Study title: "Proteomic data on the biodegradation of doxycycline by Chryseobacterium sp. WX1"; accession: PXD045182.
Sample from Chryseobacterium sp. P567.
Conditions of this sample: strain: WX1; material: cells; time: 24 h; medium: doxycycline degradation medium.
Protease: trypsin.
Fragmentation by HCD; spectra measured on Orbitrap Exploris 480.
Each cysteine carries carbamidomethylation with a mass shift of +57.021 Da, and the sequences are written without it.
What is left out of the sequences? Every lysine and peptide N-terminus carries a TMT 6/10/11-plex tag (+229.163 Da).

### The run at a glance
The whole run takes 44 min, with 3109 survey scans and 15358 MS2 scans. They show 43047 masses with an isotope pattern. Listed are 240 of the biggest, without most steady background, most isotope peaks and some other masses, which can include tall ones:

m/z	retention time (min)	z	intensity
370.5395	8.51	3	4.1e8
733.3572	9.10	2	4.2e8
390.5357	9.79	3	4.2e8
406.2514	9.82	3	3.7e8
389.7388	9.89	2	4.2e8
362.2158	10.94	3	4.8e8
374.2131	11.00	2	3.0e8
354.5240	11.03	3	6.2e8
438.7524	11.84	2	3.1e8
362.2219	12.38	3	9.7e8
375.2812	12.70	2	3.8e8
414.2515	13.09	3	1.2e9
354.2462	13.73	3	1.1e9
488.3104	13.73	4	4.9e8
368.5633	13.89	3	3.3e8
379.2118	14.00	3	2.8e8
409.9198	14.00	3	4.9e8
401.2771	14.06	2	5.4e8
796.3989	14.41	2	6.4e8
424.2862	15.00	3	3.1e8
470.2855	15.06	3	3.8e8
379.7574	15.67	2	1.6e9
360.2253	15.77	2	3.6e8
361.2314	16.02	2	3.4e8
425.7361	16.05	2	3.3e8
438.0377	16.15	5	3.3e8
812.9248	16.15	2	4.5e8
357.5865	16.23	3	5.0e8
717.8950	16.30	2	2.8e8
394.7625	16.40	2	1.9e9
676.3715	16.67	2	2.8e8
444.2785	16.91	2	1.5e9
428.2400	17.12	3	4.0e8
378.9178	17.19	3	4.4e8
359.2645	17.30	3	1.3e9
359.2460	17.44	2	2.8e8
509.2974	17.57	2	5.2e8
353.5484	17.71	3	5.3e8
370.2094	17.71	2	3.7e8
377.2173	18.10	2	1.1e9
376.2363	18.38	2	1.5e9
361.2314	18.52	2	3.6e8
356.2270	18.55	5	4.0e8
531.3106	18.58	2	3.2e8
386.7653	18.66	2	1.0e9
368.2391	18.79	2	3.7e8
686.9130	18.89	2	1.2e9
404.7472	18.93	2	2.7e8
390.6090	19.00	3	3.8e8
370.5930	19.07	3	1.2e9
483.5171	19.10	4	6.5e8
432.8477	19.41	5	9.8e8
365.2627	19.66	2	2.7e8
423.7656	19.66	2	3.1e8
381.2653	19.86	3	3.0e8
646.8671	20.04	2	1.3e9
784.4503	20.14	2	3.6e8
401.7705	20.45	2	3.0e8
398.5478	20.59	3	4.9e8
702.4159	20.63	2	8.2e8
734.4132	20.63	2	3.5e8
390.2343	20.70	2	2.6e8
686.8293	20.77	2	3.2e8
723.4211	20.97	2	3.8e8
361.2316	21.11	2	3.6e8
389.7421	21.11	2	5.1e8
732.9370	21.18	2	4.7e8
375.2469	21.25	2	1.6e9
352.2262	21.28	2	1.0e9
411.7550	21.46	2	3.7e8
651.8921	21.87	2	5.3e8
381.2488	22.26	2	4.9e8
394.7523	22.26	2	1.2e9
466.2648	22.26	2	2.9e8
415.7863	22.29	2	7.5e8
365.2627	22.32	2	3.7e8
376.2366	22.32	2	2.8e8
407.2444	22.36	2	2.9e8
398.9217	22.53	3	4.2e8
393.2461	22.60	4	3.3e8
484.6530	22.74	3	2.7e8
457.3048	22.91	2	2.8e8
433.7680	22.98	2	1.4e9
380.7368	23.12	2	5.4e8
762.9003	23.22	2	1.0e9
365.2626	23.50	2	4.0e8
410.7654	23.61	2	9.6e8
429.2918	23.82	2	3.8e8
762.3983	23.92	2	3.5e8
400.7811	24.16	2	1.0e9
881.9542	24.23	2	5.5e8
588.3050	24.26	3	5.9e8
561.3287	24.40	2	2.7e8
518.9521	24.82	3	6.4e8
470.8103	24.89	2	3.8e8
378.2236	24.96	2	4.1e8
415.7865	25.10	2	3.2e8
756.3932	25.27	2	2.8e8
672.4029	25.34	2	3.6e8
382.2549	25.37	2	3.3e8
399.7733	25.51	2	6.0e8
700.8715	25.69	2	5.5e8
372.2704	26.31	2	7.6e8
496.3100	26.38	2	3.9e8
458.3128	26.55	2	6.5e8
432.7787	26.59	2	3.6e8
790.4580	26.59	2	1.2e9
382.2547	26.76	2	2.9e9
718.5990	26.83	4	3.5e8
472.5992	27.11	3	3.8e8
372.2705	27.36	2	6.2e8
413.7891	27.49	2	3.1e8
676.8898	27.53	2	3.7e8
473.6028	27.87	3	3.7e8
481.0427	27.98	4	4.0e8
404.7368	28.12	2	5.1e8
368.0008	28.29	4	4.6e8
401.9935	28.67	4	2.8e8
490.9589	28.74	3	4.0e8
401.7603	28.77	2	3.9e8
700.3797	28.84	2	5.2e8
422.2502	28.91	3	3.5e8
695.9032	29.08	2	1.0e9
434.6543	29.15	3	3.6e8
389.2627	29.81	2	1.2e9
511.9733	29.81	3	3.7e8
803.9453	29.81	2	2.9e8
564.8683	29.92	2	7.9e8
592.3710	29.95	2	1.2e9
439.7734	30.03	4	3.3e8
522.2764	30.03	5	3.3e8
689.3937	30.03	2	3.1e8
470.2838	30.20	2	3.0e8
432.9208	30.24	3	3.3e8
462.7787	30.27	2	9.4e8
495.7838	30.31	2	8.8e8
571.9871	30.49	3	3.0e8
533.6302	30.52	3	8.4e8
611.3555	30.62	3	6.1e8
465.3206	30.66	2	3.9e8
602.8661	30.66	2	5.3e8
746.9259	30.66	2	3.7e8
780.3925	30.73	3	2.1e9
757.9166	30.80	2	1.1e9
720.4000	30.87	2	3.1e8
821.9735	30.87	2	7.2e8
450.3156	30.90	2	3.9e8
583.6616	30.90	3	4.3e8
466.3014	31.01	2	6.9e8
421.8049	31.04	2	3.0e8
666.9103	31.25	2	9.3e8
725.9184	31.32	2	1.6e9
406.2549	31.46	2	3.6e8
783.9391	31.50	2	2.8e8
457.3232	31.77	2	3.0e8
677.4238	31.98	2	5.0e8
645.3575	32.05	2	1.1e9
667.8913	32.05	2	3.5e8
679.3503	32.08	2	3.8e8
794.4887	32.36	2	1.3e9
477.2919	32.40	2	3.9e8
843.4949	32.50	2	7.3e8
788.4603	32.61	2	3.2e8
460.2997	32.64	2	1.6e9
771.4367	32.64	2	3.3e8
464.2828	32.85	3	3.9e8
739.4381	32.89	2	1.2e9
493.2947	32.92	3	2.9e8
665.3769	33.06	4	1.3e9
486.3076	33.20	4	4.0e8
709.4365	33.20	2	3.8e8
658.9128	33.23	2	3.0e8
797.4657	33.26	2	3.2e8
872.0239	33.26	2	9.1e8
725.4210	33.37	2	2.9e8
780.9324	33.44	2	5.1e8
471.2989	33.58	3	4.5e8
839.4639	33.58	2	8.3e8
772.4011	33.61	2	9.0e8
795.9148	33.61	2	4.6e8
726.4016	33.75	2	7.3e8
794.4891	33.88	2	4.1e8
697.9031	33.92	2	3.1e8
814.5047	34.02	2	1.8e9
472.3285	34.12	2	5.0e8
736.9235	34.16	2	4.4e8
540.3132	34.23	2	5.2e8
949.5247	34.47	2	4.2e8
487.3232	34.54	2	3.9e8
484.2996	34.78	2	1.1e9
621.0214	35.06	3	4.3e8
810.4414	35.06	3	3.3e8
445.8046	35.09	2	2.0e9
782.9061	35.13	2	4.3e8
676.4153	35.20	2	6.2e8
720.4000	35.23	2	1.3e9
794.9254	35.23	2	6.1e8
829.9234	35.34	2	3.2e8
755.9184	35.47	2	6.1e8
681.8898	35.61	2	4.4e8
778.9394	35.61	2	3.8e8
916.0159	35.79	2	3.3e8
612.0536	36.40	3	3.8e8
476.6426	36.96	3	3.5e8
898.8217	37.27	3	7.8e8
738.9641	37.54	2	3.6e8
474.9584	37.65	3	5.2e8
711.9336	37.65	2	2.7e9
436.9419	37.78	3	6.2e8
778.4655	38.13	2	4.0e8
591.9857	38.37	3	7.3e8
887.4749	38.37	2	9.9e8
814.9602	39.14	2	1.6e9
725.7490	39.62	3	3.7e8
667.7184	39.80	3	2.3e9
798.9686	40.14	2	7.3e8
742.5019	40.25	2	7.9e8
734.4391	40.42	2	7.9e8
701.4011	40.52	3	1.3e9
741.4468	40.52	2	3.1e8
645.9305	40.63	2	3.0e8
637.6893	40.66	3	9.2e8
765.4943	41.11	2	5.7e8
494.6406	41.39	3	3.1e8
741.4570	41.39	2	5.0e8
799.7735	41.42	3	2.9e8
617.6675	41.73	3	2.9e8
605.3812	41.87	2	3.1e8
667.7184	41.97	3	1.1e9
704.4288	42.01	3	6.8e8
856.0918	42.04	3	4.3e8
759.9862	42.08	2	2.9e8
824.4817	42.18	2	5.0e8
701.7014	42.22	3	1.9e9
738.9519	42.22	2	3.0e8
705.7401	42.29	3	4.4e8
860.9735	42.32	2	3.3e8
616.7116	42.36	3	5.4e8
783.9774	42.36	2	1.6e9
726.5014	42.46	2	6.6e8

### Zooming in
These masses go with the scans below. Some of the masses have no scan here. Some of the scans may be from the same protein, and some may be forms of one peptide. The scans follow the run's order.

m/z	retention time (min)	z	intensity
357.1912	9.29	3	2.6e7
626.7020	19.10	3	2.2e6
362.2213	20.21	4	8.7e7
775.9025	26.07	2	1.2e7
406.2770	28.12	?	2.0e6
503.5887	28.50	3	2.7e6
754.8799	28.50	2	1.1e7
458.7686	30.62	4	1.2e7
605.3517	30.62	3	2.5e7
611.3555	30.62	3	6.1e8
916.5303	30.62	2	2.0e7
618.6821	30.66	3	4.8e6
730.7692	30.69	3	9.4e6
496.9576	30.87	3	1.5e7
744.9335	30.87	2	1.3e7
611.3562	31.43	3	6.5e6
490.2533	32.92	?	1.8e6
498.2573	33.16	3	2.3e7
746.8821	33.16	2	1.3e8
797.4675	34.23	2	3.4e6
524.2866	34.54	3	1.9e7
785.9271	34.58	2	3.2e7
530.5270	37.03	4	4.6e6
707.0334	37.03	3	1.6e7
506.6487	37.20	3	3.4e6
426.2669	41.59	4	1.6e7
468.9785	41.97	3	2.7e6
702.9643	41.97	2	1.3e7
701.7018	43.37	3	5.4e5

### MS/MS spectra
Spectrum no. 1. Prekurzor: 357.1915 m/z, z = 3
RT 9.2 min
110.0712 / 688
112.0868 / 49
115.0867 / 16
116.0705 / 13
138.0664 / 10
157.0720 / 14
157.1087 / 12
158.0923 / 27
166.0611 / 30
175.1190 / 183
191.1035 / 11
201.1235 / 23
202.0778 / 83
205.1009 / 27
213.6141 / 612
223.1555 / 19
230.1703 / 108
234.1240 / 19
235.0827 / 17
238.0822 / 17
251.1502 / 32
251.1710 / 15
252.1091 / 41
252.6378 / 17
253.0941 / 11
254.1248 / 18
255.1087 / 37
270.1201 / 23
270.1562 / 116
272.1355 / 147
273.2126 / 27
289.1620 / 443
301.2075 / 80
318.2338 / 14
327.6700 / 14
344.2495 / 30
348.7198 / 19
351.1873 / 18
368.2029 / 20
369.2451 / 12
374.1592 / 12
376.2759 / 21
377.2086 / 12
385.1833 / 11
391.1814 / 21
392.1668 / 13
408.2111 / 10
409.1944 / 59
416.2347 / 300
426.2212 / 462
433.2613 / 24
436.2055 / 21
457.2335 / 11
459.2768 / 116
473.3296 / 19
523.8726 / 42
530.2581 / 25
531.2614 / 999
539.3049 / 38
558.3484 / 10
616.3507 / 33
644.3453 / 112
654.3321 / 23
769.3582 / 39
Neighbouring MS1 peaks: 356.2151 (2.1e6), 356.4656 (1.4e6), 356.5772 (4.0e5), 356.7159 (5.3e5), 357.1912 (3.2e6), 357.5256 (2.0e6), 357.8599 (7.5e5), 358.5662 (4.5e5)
Rank 1: ADDLHNR (prob. 0.99)
Source protein: Uncharacterized protein (EG352_19485, A0A4U8VU62, Chryseobacterium indologenes)
Annotation: imm(H) 110.0712, imm(R-NH3) 112.0868, y1-H2O 157.1087, y1-NH3 158.0923, y1 175.1190, y3-NH3(2+) 205.1009, y3(2+) 213.6141, internal-LH-CO 223.1555, intact tag 230.1703, internal-LH 251.1502, internal-HN 252.1091, y4(2+) 270.1562, y2-NH3 272.1355, a1 273.2126, y2 289.1620, b1 301.2075, y5(2+) 327.6700, precursor-H2O(3+) 351.1873, y6(2+) 385.1833, y3-H2O 408.2111, y3-NH3 409.1944, b2 416.2347, y3 426.2212, b3 531.2614, y4 539.3049, a4 616.3507, b4 644.3453, y5 654.3321, y6 769.3582

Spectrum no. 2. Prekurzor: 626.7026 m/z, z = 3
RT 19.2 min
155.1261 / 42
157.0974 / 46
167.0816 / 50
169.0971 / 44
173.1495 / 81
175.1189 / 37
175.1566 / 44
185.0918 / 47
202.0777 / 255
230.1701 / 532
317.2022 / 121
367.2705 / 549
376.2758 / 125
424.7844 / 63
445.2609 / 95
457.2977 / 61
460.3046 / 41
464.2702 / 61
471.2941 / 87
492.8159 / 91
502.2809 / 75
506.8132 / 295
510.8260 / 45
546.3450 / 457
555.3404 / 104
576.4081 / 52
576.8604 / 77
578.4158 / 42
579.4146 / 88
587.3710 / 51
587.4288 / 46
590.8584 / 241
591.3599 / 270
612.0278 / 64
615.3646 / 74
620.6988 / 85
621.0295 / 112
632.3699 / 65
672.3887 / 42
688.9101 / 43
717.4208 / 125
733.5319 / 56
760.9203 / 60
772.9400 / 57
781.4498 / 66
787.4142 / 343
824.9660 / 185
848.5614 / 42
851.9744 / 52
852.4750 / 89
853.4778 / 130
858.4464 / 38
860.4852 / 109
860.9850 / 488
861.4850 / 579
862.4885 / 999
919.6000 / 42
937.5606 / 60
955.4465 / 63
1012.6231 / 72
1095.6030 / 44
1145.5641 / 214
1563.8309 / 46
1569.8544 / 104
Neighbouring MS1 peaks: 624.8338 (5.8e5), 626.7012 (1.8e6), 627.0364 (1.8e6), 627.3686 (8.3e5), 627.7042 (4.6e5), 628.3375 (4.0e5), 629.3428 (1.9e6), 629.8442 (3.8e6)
Rank 1: SQGLGDATADKK (prob. 0.99)
Source protein: Large ribosomal subunit protein uL5 (rplE, A0A1Z3W7G2, Chryseobacterium indologenes)
Annotation: intact tag 230.1701, b1 317.2022, y2(2+) 367.2705, y1 376.2758, y3(2+) 424.7844, b2 445.2609, y4(2+) 460.3046, b3 502.2809, y5(2+) 510.8260, y6(2+) 546.3450, a4 587.3710, b4 615.3646, precursor-H2O(3+) 620.6988, precursor-NH3(3+) 621.0295, y8(2+) 632.3699, b5 672.3887, y9(2+) 688.9101, y10(2+) 717.4208, y2 733.5319, y11-NH3(2+) 772.9400, y11(2+) 781.4498, b6 787.4142, y3 848.5614, b7 858.4464, y4 919.6000, b10 1145.5641

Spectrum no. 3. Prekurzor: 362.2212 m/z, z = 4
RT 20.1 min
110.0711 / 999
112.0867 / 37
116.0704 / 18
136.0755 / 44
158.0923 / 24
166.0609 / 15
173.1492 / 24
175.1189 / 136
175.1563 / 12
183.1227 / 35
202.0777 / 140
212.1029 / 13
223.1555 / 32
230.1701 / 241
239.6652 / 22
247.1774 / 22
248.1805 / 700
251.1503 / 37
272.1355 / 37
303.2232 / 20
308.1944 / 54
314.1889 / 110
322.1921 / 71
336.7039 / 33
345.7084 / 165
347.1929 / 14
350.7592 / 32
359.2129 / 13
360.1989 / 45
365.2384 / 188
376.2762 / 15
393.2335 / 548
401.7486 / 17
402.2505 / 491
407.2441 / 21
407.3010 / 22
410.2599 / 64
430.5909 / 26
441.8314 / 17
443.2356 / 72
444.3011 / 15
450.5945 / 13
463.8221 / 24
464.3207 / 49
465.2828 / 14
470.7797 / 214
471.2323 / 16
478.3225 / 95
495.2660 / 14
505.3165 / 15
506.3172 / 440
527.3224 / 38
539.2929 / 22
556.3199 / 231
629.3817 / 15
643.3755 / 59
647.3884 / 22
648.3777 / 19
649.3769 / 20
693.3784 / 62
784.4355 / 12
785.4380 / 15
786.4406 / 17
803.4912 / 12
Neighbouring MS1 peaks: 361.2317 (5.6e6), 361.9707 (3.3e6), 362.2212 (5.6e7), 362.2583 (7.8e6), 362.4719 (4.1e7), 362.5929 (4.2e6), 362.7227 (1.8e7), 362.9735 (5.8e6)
Rank 1: no peptide assigned

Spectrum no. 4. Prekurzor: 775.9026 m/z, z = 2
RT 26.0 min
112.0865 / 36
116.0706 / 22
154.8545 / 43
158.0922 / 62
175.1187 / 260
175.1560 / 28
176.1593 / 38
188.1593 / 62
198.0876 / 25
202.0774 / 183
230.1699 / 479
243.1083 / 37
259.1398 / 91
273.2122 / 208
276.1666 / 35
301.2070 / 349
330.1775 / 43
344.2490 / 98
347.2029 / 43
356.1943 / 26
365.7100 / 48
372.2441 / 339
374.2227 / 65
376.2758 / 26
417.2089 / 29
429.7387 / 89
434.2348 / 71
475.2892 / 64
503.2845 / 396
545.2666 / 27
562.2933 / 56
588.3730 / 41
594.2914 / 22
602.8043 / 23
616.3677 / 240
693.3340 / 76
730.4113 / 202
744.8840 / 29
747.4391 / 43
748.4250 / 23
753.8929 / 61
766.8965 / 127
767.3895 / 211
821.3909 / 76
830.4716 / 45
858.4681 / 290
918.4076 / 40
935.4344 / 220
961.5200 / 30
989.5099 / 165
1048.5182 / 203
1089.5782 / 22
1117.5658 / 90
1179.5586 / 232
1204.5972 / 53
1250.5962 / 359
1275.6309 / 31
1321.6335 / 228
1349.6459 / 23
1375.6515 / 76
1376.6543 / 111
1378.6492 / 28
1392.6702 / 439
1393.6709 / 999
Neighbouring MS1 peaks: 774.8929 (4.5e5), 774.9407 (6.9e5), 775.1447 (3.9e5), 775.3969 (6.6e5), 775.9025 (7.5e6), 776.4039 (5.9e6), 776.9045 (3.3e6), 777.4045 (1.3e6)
Rank 1: AAMLNQMQSATR (prob. 0.99)
Source protein: Uncharacterized protein (EG352_19485, A0A4U8VU62, Chryseobacterium indologenes)
Annotation: imm(R-NH3) 112.0865, y1-NH3 158.0922, y1 175.1187, intact tag 230.1699, internal-NQ 243.1083, y2-NH3 259.1398, a1 273.2122, y2 276.1666, b1 301.2070, y3-NH3 330.1775, a2 344.2490, y3 347.2029, internal-LNQ 356.1943, b2 372.2441, y4-NH3 417.2089, y4 434.2348, a3 475.2892, b3 503.2845, y5-NH3 545.2666, y5 562.2933, a4 588.3730, b4 616.3677, y6 693.3340, b5 730.4113, precursor-H2O(2+) 766.8965, precursor-NH3(2+) 767.3895, y7 821.3909, a6 830.4716, b6 858.4681, y8-NH3 918.4076, y8 935.4344, a7 961.5200, b7 989.5099, y9 1048.5182, a8 1089.5782, b8 1117.5658, y10 1179.5586, b9 1204.5972, y11 1250.5962, b10 1275.6309

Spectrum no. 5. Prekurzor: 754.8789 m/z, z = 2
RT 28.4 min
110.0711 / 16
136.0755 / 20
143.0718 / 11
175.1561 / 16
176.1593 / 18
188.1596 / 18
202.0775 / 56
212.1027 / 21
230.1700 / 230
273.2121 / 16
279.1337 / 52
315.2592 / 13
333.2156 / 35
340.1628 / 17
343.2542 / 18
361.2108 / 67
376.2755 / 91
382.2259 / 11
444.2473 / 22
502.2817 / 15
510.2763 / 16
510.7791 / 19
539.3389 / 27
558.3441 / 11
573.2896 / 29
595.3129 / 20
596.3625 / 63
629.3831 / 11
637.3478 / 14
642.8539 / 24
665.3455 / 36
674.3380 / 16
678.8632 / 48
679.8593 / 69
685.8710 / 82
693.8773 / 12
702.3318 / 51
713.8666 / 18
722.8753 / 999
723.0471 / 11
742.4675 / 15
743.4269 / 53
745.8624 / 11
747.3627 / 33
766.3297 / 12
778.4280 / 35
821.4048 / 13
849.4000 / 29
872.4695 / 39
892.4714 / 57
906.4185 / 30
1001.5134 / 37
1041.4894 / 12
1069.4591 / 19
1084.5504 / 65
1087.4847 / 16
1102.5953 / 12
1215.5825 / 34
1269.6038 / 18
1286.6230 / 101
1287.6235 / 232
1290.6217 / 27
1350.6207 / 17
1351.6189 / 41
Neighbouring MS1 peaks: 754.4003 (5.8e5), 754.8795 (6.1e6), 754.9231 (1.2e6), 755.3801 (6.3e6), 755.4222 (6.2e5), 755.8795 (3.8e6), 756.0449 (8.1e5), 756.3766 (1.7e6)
Rank 1: MM(+15.99)EEFGYK (prob. 0.85)
Source protein: Large ribosomal subunit protein uL5 (rplE, A0A1Z3W7G2, Chryseobacterium indologenes)
Annotation: imm(Y) 136.0755, intact tag 230.1700, a1 333.2156, b1 361.2108, y1 376.2755, b2-CH4SO 444.2473, y2 539.3389, b3-CH4SO 573.2896, y3 596.3625, b4-CH4SO 702.3318, precursor-CH4SO(2+) 722.8753, y4 743.4269, b4 766.3297, b5-CH4SO 849.4000, y5 872.4695, b6-CH4SO 906.4185, y6 1001.5134, y7-CH4SO 1084.5504

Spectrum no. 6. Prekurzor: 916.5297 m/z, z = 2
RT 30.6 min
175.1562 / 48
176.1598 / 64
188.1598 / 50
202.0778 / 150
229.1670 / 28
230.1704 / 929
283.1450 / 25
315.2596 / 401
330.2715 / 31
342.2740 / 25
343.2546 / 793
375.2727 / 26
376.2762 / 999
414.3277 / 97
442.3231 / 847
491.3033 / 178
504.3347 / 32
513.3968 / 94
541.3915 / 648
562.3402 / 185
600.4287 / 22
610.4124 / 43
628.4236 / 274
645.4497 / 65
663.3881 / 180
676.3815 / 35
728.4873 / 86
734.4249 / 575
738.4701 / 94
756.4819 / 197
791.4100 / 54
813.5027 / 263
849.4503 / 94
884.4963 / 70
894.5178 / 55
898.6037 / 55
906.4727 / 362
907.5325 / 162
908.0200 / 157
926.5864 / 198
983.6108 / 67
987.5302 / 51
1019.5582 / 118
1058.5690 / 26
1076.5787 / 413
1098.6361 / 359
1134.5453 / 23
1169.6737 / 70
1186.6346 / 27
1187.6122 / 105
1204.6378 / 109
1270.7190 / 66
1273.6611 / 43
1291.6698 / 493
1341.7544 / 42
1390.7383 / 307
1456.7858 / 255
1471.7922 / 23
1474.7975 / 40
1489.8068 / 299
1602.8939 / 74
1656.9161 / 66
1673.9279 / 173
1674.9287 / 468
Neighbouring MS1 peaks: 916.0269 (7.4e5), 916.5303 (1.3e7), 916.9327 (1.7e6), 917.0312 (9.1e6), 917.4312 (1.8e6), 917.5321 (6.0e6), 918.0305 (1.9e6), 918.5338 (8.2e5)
Rank 1: IVVSQGLGDATADK (prob. 0.99)
Source protein: Large ribosomal subunit protein uL5 (rplE, A0A1Z3W7G2, Chryseobacterium indologenes)
Annotation: intact tag 230.1704, a1 315.2596, b1 343.2546, y1 376.2762, a2 414.3277, b2 442.3231, y2 491.3033, a3 513.3968, b3 541.3915, y3 562.3402, a4 600.4287, b4-H2O 610.4124, b4 628.4236, y4 663.3881, a5 728.4873, y5 734.4249, b5-H2O 738.4701, b5 756.4819, b6 813.5027, y6 849.4503, y7 906.4727, precursor-H2O(2+) 907.5325, precursor-NH3(2+) 908.0200, b7 926.5864, b8 983.6108, y8 1019.5582, y9-H2O 1058.5690, y9 1076.5787, b9 1098.6361, b10 1169.6737, y10-H2O 1186.6346, y10-NH3 1187.6122, y10 1204.6378, b11 1270.7190, y11-H2O 1273.6611, y11 1291.6698, b12 1341.7544, y12 1390.7383, b13 1456.7858, y13-H2O 1471.7922, y13 1489.8068

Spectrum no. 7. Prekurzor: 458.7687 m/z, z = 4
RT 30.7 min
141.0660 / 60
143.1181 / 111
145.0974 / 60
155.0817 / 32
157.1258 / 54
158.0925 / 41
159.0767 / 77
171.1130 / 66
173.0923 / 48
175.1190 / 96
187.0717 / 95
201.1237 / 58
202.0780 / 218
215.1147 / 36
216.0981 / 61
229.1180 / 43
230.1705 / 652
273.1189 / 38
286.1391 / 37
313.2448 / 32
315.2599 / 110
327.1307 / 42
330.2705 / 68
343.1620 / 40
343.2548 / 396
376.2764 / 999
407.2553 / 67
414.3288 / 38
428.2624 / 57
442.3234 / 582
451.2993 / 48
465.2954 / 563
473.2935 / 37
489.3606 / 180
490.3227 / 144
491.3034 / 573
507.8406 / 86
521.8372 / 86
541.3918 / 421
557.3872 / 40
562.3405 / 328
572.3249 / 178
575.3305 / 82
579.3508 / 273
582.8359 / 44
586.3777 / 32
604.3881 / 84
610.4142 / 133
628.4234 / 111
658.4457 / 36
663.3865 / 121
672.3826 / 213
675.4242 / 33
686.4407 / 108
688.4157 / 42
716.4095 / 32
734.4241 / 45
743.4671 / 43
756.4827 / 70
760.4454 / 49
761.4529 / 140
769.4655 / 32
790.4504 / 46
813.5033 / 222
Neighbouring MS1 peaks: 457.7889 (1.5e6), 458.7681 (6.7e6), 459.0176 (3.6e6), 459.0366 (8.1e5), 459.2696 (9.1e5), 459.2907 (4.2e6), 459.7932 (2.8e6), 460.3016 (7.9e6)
The same neutral mass as scan 6, in a different charge state and at about the same time. Recurring here: scan 6's b4, b5, b6, y1, y2, y3, y4 and y5.
Rank 1: IVVSQGLGDATADK (prob. 0.99)
Source protein: Large ribosomal subunit protein uL5 (rplE, A0A1Z3W7G2, Chryseobacterium indologenes)
Annotation: internal-GL-CO 143.1181, internal-AT-CO 145.0974, internal-AT-H2O 155.0817, internal-DA-CO 159.0767, internal-GL 171.1130, internal-AT 173.0923, internal-DA 187.0717, internal-SQ 216.0981, intact tag 230.1705, internal-SQG 273.1189, internal-LGD 286.1391, a1 315.2599, internal-GLGD 343.1620, b1 343.2548, y1 376.2764, a2 414.3288, b2 442.3234, y2-H2O 473.2935, y2 491.3034, b3 541.3918, y3 562.3405, b4-H2O 610.4142, b4 628.4234, y4 663.3865, y5-H2O 716.4095, y5 734.4241, b5 756.4827, b6 813.5033

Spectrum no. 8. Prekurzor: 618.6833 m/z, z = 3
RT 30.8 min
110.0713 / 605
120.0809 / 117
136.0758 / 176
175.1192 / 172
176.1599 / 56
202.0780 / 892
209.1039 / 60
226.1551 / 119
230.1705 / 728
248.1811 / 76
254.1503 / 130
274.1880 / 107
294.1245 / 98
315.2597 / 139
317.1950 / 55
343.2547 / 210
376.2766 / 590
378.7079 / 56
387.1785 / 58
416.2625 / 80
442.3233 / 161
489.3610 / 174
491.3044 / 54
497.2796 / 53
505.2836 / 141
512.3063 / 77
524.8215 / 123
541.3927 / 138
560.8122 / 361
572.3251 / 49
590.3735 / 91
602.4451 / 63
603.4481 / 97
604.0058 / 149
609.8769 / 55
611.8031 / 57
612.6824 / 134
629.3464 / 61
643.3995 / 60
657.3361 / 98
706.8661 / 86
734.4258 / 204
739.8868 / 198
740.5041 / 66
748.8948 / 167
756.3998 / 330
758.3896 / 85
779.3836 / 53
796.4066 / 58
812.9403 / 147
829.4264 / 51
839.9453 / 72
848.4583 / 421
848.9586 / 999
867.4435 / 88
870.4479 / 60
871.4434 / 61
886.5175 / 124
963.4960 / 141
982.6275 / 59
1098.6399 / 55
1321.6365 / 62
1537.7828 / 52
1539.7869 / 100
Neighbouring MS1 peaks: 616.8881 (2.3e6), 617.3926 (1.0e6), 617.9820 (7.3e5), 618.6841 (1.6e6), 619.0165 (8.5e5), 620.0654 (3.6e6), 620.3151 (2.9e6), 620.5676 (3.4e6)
Compared with scan 7, this peptide measures about 21.98 Da heavier. The peaks in common include scan 7's b1, b2, b3, y1, y2 and y5.
Rank 1: IVVSQGLGDATADK plus a sodium ion in place of a proton (+21.982 Da), site not determined (prob. 0.90)
Source protein: Large ribosomal subunit protein uL5 (rplE, A0A1Z3W7G2, Chryseobacterium indologenes)
Annotation: intact tag 230.1705, a1 315.2597, b1 343.2547, y1 376.2766, b2 442.3233, y2 491.3044, b3 541.3927, precursor-H2O(3+) 612.6824, y11(2+) 657.3361, y12(2+) 706.8661, y5 734.4258, y13(2+) 756.3998, y6 871.4434

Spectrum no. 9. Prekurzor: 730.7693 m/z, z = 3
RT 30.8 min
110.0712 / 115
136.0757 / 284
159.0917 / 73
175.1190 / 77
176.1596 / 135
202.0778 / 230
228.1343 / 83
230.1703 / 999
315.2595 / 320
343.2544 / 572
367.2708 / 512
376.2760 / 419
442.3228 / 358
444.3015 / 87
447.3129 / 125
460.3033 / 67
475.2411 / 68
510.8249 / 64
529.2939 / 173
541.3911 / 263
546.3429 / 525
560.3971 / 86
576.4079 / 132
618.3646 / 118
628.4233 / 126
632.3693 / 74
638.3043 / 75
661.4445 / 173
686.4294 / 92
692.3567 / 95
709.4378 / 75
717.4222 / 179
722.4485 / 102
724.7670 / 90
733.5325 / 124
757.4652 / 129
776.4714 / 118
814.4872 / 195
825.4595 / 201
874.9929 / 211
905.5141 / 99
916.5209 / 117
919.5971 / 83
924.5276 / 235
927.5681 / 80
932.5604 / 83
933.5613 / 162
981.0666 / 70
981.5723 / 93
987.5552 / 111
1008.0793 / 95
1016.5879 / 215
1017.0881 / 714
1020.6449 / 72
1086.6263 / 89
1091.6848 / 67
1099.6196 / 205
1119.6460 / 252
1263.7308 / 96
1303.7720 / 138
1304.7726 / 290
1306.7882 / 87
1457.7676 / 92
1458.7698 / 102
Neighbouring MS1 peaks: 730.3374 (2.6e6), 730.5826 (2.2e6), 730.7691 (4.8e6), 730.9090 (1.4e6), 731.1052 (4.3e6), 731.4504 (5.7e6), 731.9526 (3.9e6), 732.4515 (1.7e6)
Relative to scan 2, this peptide measures about 312.20 Da heavier. The peaks in common include scan 2's y2, y2(2+), y4, y4(2+), y5(2+), y6(2+), y8(2+) and y10(2+). Moved by the same mass: scan 2's b2 to 757.4652 (b5 here), b3 to 814.4872 (b6 here), b4 to 927.5681 (b7 here), b6 to 1099.6196 (b9 here), b10 to 1457.7676 (b13 here).
Rank 1: IVVSQ(+0.98)GLGDATADKK (prob. 0.99)
Source protein: Large ribosomal subunit protein uL5 (rplE, A0A1Z3W7G2, Chryseobacterium indologenes)
Annotation: internal-GLG 228.1343, intact tag 230.1703, a1 315.2595, b1 343.2544, y2(2+) 367.2708, y1 376.2760, b2 442.3228, y4(2+) 460.3033, y5(2+) 510.8249, b3 541.3911, y6(2+) 546.3429, b4 628.4233, y8(2+) 632.3693, y10(2+) 717.4222, precursor-H2O(3+) 724.7670, y2 733.5325, b5 757.4652, b6 814.4872, y12(2+) 825.4595, y13(2+) 874.9929, y4 919.5971, y14(2+) 924.5276, b7 927.5681, y5 1020.6449, y6 1091.6848, b9 1099.6196, y8 1263.7308, b13 1457.7676, b13 13C 1458.7698

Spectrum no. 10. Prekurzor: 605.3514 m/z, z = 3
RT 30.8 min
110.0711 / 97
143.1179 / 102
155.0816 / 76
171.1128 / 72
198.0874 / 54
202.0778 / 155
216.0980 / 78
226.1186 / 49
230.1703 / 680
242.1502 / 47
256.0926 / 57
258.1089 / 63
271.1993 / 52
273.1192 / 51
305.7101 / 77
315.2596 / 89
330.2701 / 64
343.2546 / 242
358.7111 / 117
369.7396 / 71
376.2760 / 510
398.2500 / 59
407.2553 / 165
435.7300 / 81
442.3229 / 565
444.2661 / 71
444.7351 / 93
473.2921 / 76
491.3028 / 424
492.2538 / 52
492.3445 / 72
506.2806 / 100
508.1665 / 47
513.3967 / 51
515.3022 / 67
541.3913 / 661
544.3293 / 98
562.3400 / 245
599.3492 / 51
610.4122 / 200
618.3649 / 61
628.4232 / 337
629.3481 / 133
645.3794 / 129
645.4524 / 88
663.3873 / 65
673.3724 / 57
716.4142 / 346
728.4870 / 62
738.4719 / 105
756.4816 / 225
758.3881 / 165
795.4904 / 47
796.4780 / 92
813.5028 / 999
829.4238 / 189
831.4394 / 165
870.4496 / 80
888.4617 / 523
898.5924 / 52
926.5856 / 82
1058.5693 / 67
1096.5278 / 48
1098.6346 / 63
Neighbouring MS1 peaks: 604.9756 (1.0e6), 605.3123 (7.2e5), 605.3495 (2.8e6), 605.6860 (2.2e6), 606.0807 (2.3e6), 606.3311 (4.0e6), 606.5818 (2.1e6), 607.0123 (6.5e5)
Compared with scan 6, this peptide measures about 18.01 Da lighter. Shared peaks include scan 6's b4, b5, b6, b7, b9, y1, y2 and y3. Moved by the same mass: scan 6's y4 to 645.3794, y5 to 716.4142, y6 to 831.4394, y7 to 888.4617, y9 to 1058.5693.
Rank 1: IVVSQGLGDAT(-18.01)ADK (prob. 0.85)
Source protein: Large ribosomal subunit protein uL5 (rplE, A0A1Z3W7G2, Chryseobacterium indologenes)
Annotation: internal-GL-CO 143.1179, internal-AT(-18.01) 155.0816, internal-GL 171.1128, internal-SQ-H2O 198.0874, internal-SQ 216.0980, internal-AT(-18.01)A 226.1186, intact tag 230.1703, internal-SQG 273.1192, a1 315.2596, b1 343.2546, y5(2+) 358.7111, y1 376.2760, y7-H2O(2+) 435.7300, b2 442.3229, y7(2+) 444.7351, y2-H2O 473.2921, y2 491.3028, a3 513.3967, b3 541.3913, y3-H2O 544.3293, y3 562.3400, precursor-H2O(3+) 599.3492, b4-H2O 610.4122, b4 628.4232, y4 645.3794, y5 716.4142, a5 728.4870, b5-H2O 738.4719, b5 756.4816, b6-H2O 795.4904, b6-NH3 796.4780, b6 813.5028, y6 831.4394, y7-H2O 870.4496, y7 888.4617, a7 898.5924, b7 926.5856, y9 1058.5693, b9 1098.6346

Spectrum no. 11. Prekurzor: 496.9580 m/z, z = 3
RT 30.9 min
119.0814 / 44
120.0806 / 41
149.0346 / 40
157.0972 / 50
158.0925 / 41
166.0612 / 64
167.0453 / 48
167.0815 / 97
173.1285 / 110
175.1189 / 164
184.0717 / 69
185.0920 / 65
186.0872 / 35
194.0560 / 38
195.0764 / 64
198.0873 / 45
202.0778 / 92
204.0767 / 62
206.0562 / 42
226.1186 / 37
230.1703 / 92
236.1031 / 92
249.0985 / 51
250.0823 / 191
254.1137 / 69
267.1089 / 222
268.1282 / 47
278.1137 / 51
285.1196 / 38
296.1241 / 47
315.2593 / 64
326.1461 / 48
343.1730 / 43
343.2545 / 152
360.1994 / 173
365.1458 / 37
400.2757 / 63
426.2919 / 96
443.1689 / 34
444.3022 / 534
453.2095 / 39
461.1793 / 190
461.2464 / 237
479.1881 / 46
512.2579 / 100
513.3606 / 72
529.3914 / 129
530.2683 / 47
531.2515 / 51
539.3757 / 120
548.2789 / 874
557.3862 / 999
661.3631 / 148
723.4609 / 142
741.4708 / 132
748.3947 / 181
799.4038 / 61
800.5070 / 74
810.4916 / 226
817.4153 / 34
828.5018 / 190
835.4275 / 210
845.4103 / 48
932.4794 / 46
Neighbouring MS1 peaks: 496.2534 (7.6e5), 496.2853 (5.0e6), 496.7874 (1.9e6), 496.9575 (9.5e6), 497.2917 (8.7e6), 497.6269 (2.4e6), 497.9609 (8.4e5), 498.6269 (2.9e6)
Rank 1: ITLPSSISTGQR (prob. 0.99)
Source protein: Patatin (EU348_19140, A0A411DS57, Chryseobacterium indologenes)
Annotation: internal-PS-CO 157.0972, y1-NH3 158.0925, internal-PS-H2O 167.0815, y1 175.1189, internal-PS 185.0920, internal-GQ 186.0872, intact tag 230.1703, a1 315.2593, y3-NH3 343.1730, b1 343.2545, y3 360.1994, b2-H2O 426.2919, b2 444.3022, y4 461.2464, a3 529.3914, y5-H2O 530.2683, y5-NH3 531.2515, b3-H2O 539.3757, y5 548.2789, b3 557.3862, y6 661.3631, b5-H2O 723.4609, b5 741.4708, y7 748.3947, a6 800.5070, b6-H2O 810.4916, y8-H2O 817.4153, b6 828.5018, y8 835.4275, y9 932.4794

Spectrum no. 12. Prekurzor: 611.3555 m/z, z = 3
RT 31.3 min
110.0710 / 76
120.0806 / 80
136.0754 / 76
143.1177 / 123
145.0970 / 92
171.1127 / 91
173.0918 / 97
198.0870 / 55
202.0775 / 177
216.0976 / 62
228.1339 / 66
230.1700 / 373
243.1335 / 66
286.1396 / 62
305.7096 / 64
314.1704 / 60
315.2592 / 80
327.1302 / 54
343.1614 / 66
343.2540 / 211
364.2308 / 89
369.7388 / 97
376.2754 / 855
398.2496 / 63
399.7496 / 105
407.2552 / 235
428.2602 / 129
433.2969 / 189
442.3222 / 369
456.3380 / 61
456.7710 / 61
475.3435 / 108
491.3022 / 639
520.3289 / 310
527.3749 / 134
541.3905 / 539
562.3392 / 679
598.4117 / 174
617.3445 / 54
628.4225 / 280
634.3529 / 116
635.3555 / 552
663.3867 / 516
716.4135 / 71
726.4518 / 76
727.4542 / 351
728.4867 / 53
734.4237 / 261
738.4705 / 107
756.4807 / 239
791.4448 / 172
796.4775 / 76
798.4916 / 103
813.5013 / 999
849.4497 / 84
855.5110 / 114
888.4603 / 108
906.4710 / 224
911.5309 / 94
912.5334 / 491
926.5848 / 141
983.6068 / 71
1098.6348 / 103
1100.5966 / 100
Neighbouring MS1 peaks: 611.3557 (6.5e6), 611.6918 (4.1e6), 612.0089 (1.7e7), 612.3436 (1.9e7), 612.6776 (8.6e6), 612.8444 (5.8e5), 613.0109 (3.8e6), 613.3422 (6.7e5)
The same neutral mass as scan 6, at another charge. Recurring here: that scan's b9, y1, y2, y3, y4, y5, y6 and y7.
Rank 1: IVVSQGLGDATADK (prob. 0.99)
Source protein: Large ribosomal subunit protein uL5 (rplE, A0A1Z3W7G2, Chryseobacterium indologenes)
Annotation: internal-GL-CO 143.1177, internal-AT-CO 145.0970, internal-GL 171.1127, internal-AT 173.0918, internal-SQ-H2O 198.0870, internal-SQ 216.0976, internal-GLG 228.1339, intact tag 230.1700, internal-LGD 286.1396, a1 315.2592, internal-GLGD 343.1614, b1 343.2540, y1 376.2754, b2 442.3222, y2 491.3022, b3 541.3905, y3 562.3392, b4 628.4225, y4 663.3867, y5-H2O 716.4135, a5 728.4867, y5 734.4237, b5-H2O 738.4705, b5 756.4807, b6-NH3 796.4775, b6 813.5013, y6 849.4497, y7-H2O 888.4603, y7 906.4710, b7 926.5848, b8 983.6068, b9 1098.6348

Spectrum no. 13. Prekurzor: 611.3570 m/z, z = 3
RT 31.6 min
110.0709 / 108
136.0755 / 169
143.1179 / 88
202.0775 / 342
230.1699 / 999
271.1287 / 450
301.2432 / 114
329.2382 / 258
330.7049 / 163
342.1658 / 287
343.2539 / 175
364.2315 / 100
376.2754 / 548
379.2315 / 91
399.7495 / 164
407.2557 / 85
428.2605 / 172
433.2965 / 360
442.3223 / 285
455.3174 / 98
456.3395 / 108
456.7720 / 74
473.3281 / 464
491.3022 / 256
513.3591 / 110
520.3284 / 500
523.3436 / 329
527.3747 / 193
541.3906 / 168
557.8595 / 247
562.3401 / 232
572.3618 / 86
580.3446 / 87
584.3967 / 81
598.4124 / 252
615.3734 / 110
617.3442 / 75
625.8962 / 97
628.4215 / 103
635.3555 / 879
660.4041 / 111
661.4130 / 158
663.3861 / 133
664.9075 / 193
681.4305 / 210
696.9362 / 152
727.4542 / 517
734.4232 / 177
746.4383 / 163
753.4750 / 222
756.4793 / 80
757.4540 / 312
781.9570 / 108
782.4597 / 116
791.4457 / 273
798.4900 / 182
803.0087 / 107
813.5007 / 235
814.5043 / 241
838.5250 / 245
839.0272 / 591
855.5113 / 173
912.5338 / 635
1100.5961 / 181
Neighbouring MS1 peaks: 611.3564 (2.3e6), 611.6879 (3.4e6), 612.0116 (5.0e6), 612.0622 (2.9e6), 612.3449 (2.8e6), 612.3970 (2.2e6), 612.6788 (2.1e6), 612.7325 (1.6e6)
Same neutral mass as scan 7, in a different charge state. The peaks in common include that scan's b4, b5, b6, y1, y2, y3, y4 and y5.
Rank 1: IVVSQGLGDATADK (prob. 0.99)
Source protein: Large ribosomal subunit protein uL5 (rplE, A0A1Z3W7G2, Chryseobacterium indologenes)
Annotation: intact tag 230.1699, b1 343.2539, y1 376.2754, b2 442.3223, y2 491.3022, b3 541.3906, y3 562.3401, b4 628.4215, y4 663.3861, y5 734.4232, b5 756.4793, b6 813.5007, b6 13C 814.5043

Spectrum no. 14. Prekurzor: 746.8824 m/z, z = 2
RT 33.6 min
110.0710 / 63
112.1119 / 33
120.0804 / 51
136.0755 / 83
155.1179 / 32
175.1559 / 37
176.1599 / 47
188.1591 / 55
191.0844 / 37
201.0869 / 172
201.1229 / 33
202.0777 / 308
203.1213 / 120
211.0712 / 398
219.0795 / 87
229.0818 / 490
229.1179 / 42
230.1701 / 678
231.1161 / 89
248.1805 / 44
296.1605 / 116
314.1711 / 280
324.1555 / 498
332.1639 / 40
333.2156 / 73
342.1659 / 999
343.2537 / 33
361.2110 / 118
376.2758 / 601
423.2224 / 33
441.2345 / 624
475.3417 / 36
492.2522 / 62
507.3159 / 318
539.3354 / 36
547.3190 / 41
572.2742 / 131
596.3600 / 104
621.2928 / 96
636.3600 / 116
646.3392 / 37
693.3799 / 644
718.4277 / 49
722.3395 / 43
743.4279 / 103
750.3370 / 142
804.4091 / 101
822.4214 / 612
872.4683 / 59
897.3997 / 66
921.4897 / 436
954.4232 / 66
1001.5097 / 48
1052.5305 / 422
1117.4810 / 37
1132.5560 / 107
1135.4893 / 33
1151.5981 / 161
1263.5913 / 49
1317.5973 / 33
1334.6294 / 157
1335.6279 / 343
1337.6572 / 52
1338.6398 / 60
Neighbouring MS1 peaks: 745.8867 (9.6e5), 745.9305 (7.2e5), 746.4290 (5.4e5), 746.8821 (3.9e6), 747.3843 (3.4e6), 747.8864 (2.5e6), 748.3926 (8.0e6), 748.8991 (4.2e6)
Against scan 5, this peptide measures about 15.99 Da lighter. Recurring here: that scan's b1, y1, y2, y3, y4, y5 and y6. Shifted by that mass: scan 5's b4 to 750.3370.
Rank 1: MMEEFGYK (prob. 0.99)
Source protein: Large ribosomal subunit protein uL5 (rplE, A0A1Z3W7G2, Chryseobacterium indologenes)
Annotation: imm(F) 120.0804, imm(Y) 136.0755, intact tag 230.1701, a1 333.2156, b1 361.2110, y1 376.2758, b2 492.2522, y2 539.3354, y3 596.3600, b3 621.2928, a4 722.3395, y4 743.4279, b4 750.3370, y5 872.4683, b5 897.3997, b6 954.4232, y6 1001.5097, b7 1117.4810, y7 1132.5560

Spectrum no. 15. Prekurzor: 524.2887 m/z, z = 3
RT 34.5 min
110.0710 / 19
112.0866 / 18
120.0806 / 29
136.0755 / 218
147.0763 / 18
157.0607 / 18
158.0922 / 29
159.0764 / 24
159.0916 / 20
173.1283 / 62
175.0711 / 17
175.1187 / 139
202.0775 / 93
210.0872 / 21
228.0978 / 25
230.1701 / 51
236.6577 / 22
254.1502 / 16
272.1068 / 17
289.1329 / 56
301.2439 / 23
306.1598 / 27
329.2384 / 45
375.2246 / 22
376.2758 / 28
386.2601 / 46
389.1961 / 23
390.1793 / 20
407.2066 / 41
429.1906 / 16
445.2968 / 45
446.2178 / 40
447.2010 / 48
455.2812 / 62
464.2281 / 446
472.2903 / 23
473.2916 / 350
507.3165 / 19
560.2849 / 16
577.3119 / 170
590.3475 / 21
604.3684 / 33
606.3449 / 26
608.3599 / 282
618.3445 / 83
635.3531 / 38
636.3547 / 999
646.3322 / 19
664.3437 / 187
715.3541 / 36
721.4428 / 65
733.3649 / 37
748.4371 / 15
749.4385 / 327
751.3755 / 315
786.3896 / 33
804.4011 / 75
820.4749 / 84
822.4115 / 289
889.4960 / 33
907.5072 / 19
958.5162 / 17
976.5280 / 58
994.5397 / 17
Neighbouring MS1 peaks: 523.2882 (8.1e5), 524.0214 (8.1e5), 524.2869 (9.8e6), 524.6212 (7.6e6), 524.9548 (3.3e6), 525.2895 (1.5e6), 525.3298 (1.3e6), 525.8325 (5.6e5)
Rank 1: VGSYIASSIGTMR (prob. 0.99)
Source protein: ABC transporter permease (EG352_13815, A0AAD1DW34, Chryseobacterium indologenes)
Annotation: imm(R-NH3) 112.0866, imm(Y) 136.0755, internal-SS-CO 147.0763, internal-SS-H2O 157.0607, y1-NH3 158.0922, internal-AS 159.0764, internal-SS 175.0711, y1 175.1187, intact tag 230.1701, y2-NH3 289.1329, a1 301.2439, y2 306.1598, b1 329.2384, b2 386.2601, y3-H2O 389.1961, y3-NH3 390.1793, y3 407.2066, a3 445.2968, y4-H2O 446.2178, y4-NH3 447.2010, b3-H2O 455.2812, y4 464.2281, b3 473.2916, y5-NH3 560.2849, y5 577.3119, a4 608.3599, b4-H2O 618.3445, b4 636.3547, y6-H2O 646.3322, y6 664.3437, a5 721.4428, y7-H2O 733.3649, b5 749.4385, y7 751.3755, y8-H2O 804.4011, b6 820.4749, y8 822.4115, b7-H2O 889.4960, b7 907.5072, b8-H2O 976.5280, b8 994.5397

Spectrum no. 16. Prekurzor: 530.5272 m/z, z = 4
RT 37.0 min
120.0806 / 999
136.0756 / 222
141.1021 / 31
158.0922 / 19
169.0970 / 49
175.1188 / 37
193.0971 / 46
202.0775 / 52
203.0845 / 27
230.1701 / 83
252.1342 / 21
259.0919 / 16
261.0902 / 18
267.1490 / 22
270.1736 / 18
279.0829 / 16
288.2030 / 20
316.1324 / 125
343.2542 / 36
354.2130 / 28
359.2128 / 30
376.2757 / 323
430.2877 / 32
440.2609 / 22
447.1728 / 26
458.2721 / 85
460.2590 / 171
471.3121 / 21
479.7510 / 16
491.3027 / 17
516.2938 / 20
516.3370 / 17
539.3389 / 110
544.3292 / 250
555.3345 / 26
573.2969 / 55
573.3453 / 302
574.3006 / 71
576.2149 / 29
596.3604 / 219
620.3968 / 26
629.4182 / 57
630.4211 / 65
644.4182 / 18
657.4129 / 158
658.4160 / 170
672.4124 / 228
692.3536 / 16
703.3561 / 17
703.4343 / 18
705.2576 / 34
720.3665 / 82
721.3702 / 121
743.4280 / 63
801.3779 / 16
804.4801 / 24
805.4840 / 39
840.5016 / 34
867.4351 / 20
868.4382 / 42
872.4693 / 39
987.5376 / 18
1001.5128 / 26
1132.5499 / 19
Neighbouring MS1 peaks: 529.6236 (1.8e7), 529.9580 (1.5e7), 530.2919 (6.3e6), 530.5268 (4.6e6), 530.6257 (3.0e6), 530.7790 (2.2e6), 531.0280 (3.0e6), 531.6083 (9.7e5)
Compared with scan 5, the neutral mass is about 610.34 Da heavier. The peaks in common include scan 5's y1, y2, y3, y4, y5 and y6.
Rank 1: ETIVPAM(+15.99)MEEFGYK (prob. 0.95)
Source protein: Large ribosomal subunit protein uL5 (rplE, A0A1Z3W7G2, Chryseobacterium indologenes)
Annotation: imm(F) 120.0806, imm(Y) 136.0756, internal-PA-CO 141.1021, internal-PA 169.0970, intact tag 230.1701, internal-EE 259.0919, internal-ME 261.0902, y2(2+) 270.1736, internal-M(+15.99)M 279.0829, internal-PAM(+15.99) 316.1324, b1 359.2128, y1 376.2757, internal-PAM(+15.99)M 447.1728, b2 460.2590, y2 539.3389, b3-H2O 555.3345, b3 573.3453, internal-PAM(+15.99)ME 576.2149, y3 596.3604, a4 644.4182, b4 672.4124, internal-PAM(+15.99)MEE 705.2576, y4 743.4280, b6 840.5016, y5 872.4693, b7 987.5376, y6 1001.5128, y7 1132.5499

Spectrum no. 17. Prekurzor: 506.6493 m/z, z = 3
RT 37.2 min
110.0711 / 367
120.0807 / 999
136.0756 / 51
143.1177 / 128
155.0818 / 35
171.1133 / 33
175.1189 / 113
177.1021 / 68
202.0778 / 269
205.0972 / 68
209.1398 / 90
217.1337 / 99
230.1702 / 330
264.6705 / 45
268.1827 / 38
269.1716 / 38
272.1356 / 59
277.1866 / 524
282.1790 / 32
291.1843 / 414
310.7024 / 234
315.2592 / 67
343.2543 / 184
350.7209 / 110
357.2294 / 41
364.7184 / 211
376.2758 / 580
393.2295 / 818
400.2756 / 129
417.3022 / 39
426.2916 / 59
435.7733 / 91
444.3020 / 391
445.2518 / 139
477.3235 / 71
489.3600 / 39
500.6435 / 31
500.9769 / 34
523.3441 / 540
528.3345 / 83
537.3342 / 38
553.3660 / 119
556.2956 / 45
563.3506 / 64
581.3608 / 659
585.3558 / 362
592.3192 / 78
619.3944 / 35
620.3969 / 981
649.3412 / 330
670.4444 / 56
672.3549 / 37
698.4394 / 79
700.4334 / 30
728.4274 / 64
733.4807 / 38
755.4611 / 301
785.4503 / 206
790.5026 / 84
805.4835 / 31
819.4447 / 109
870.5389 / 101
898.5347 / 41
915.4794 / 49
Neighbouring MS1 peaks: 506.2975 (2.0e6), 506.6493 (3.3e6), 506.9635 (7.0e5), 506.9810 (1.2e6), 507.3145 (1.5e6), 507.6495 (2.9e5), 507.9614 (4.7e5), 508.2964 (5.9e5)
Rank 1: LTHFGLPFK (prob. 0.90)
Source protein: Large ribosomal subunit protein uL5 (rplE, A0A1Z3W7G2, Chryseobacterium indologenes)
Annotation: imm(H) 110.0711, imm(F) 120.0807, internal-GL-CO 143.1177, internal-GL 171.1133, internal-FG-CO 177.1021, internal-FG 205.0972, intact tag 230.1702, b3-H2O(2+) 282.1790, b3(2+) 291.1843, y3(2+) 310.7024, a1 315.2592, b1 343.2543, b4(2+) 364.7184, y1 376.2758, b5(2+) 393.2295, b2-H2O 426.2916, b2 444.3020, precursor-H2O(3+) 500.6435, precursor-H2O(3+) 13C 500.9769, y2 523.3441, a3 553.3660, b3-H2O 563.3506, b3 581.3608, y3 620.3969, a4 700.4334, b4 728.4274, y4 733.4807, b5 785.4503, y5 790.5026, a6 870.5389, b6 898.5347

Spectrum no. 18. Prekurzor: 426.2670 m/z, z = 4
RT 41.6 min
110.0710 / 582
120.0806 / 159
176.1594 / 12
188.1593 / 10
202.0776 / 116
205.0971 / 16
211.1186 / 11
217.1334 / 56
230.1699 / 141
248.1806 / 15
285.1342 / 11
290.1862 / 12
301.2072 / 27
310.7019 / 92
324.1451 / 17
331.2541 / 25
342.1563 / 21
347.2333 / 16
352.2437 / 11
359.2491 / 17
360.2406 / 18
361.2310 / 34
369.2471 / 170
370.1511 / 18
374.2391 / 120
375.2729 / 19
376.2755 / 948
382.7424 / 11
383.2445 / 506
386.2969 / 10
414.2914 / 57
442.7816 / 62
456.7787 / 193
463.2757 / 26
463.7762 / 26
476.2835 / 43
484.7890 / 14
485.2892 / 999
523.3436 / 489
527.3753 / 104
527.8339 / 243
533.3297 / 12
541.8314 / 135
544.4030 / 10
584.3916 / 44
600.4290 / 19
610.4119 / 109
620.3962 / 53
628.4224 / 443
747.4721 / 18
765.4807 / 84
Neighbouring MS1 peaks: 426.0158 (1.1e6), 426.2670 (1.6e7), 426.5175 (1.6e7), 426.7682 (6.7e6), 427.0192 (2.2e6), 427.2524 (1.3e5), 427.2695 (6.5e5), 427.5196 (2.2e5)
Against scan 17, this peptide measures about 184.11 Da heavier. Shared peaks include that scan's y1, y2, y3 and y3(2+). Moved by the same mass, divided by the ion's charge: that scan's b1 to 527.3753 (b3 here), b2 to 628.4224 (b4 here), b3 to 765.4807 (b5 here), b3(2+) to 383.2445 (b5(2+) here), b4(2+) to 456.7787 (b6(2+) here).
Rank 1: ALLTHFGLPFK (prob. 0.99)
Source protein: Large ribosomal subunit protein uL5 (rplE, A0A1Z3W7G2, Chryseobacterium indologenes)
Annotation: imm(H) 110.0710, imm(F) 120.0806, internal-FG 205.0971, intact tag 230.1699, internal-HF 285.1342, b1 301.2072, y3(2+) 310.7019, internal-HFG 342.1563, y1-NH3 359.2491, b5-H2O(2+) 374.2391, y1 376.2755, b5(2+) 383.2445, a2 386.2969, b2 414.2914, b6(2+) 456.7787, b7-H2O(2+) 476.2835, b7(2+) 485.2892, y2 523.3436, b3 527.3753, b8(2+) 541.8314, a4 600.4290, b4-H2O 610.4119, y3 620.3962, b4 628.4224, b5-H2O 747.4721, b5 765.4807

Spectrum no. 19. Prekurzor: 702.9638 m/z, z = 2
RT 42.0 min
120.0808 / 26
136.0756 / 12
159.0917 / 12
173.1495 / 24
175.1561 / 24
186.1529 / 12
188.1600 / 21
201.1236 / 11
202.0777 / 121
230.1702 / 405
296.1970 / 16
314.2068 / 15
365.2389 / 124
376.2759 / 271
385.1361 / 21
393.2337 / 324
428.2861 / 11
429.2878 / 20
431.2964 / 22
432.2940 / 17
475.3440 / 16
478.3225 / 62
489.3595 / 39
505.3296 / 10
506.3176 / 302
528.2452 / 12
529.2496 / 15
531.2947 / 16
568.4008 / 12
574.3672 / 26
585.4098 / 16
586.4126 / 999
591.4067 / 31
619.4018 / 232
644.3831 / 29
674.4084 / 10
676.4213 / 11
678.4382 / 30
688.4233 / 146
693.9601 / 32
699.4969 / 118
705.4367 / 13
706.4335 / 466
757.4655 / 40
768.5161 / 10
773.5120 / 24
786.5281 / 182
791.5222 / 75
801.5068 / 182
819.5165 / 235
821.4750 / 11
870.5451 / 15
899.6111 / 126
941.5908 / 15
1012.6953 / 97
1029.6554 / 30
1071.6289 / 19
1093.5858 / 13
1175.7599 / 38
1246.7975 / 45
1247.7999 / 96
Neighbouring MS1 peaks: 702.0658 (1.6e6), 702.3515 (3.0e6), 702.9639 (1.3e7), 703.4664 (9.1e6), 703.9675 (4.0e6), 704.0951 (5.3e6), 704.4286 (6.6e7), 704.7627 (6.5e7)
Rank 1: YLLSIPLK (prob. 0.90) or YLLSLPLK (prob. 0.10)
The sequence fits with Ile and with Leu.
Source protein: Patatin (EU348_19140, A0A411DS57, Chryseobacterium indologenes)
Annotation for the leading candidate: imm(Y) 136.0756, internal-LS 201.1236, intact tag 230.1702, internal-LLS-H2O 296.1970, internal-LLS 314.2068, a1 365.2389, y1 376.2759, b1 393.2337, a2 478.3225, y2 489.3595, b2 506.3176, y3-H2O 568.4008, y3 586.4126, a3 591.4067, b3 619.4018, a4 678.4382, b4-H2O 688.4233, precursor-H2O(2+) 693.9601, y4 699.4969, b4 706.4335, y5-H2O 768.5161, y5 786.5281, a5 791.5222, b5-H2O 801.5068, b5 819.5165, y6 899.6111, y7 1012.6953, b7 1029.6554

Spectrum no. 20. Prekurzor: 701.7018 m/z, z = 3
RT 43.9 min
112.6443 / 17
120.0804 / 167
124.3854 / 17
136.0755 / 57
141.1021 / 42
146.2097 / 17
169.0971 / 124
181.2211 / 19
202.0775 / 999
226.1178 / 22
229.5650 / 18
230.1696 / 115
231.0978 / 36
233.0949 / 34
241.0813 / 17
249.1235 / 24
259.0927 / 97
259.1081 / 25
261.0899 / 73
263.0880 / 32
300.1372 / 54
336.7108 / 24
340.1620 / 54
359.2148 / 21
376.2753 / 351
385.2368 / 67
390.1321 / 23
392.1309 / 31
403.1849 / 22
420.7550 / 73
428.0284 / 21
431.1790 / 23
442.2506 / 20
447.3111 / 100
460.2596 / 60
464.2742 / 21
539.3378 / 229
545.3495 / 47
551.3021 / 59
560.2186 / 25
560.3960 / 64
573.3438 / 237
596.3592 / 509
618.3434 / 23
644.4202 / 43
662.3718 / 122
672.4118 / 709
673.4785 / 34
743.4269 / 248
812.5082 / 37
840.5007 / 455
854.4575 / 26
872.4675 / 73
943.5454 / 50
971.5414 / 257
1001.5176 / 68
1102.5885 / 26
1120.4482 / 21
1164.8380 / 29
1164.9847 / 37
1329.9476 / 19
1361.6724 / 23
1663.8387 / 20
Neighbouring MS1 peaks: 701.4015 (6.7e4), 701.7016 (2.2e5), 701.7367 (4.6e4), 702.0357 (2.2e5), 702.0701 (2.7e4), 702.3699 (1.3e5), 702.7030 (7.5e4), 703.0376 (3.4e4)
Compared with scan 16, the neutral mass is about 16.00 Da lighter. The peaks in common include that scan's b4, b6, y1, y2, y3, y4, y5 and y6. Shifted by that mass: that scan's b7 to 971.5414.
Rank 1: ETIVPAMMEEFGYK (prob. 0.99)
Source protein: Large ribosomal subunit protein uL5 (rplE, A0A1Z3W7G2, Chryseobacterium indologenes)
Annotation: imm(F) 120.0804, imm(Y) 136.0755, internal-PA-CO 141.1021, internal-PA 169.0971, intact tag 230.1696, internal-EE-CO 231.0978, internal-ME-CO 233.0949, internal-EE-H2O 241.0813, internal-EE 259.0927, internal-ME 261.0899, internal-MM 263.0880, internal-PAM 300.1372, b1 359.2148, y1 376.2753, internal-MEE 390.1321, internal-MME 392.1309, internal-PAMM 431.1790, b2-H2O 442.2506, b2 460.2596, y2 539.3378, a3 545.3495, internal-PAMME 560.2186, b3 573.3438, y3 596.3592, a4 644.4202, b4 672.4118, y4 743.4269, a6 812.5082, b6 840.5007, y5-H2O 854.4575, y5 872.4675, a7 943.5454, b7 971.5414, y6 1001.5176, b8 1102.5885

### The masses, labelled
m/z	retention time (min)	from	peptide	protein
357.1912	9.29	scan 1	ADDLHNR	Uncharacterized protein (A0A4U8VU62)
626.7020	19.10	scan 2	SQGLGDATADKK	rplE
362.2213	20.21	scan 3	no label	-
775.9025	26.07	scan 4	AAMLNQMQSATR	Uncharacterized protein (A0A4U8VU62)
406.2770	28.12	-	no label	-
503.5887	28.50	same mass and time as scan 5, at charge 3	MM(+15.99)EEFGYK	rplE
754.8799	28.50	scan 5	MM(+15.99)EEFGYK	rplE
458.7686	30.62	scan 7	IVVSQGLGDATADK	rplE
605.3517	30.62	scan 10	IVVSQGLGDAT(-18.01)ADK	rplE
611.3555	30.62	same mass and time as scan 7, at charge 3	IVVSQGLGDATADK	rplE
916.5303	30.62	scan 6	IVVSQGLGDATADK	rplE
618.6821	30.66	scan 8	IVVSQGLGDATADK with a sodium ion in place of a proton (+21.982 Da); the site is not settled	rplE
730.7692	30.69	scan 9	IVVSQ(+0.98)GLGDATADKK	rplE
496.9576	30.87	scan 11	ITLPSSISTGQR	Patatin (A0A411DS57)
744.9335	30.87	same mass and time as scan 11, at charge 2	ITLPSSISTGQR	Patatin (A0A411DS57)
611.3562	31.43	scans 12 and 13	IVVSQGLGDATADK	rplE
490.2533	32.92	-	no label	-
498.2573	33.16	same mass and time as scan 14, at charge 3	MMEEFGYK	rplE
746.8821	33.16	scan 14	MMEEFGYK	rplE
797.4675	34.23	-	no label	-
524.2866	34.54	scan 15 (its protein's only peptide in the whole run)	VGSYIASSIGTMR	ABC transporter permease (A0AAD1DW34) (rests on one peptide)
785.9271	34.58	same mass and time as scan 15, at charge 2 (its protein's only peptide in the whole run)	VGSYIASSIGTMR	ABC transporter permease (A0AAD1DW34) (rests on one peptide)
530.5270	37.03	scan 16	ETIVPAM(+15.99)MEEFGYK	rplE
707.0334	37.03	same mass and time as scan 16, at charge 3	ETIVPAM(+15.99)MEEFGYK	rplE
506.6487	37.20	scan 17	LTHFGLPFK	rplE
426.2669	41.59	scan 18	ALLTHFGLPFK	rplE
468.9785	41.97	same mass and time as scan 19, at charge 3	YLLSIPLK	Patatin (A0A411DS57)
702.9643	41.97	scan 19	YLLSIPLK	Patatin (A0A411DS57)
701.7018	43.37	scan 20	ETIVPAMMEEFGYK	rplE

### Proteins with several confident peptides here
- Scans 1 and 4: 2 peptides of Uncharacterized protein (EG352_19485, A0A4U8VU62, Chryseobacterium indologenes). These scans cover residues 280-298 of its 316 residues.
- Scans 2, 5, 6, 7, 8, 9, 10, 12, 13, 14, 16, 17, 18 and 20: 7 peptides of Large ribosomal subunit protein uL5 (rplE, A0A1Z3W7G2, Chryseobacterium indologenes). These scans cover residues 13-26, 37-51 and 171-181 of its 183 residues.
- Scans 11 and 19: 2 peptides of Patatin (EU348_19140, A0A411DS57, Chryseobacterium indologenes). These scans cover residues 117-124 and 128-139 of its 719 residues.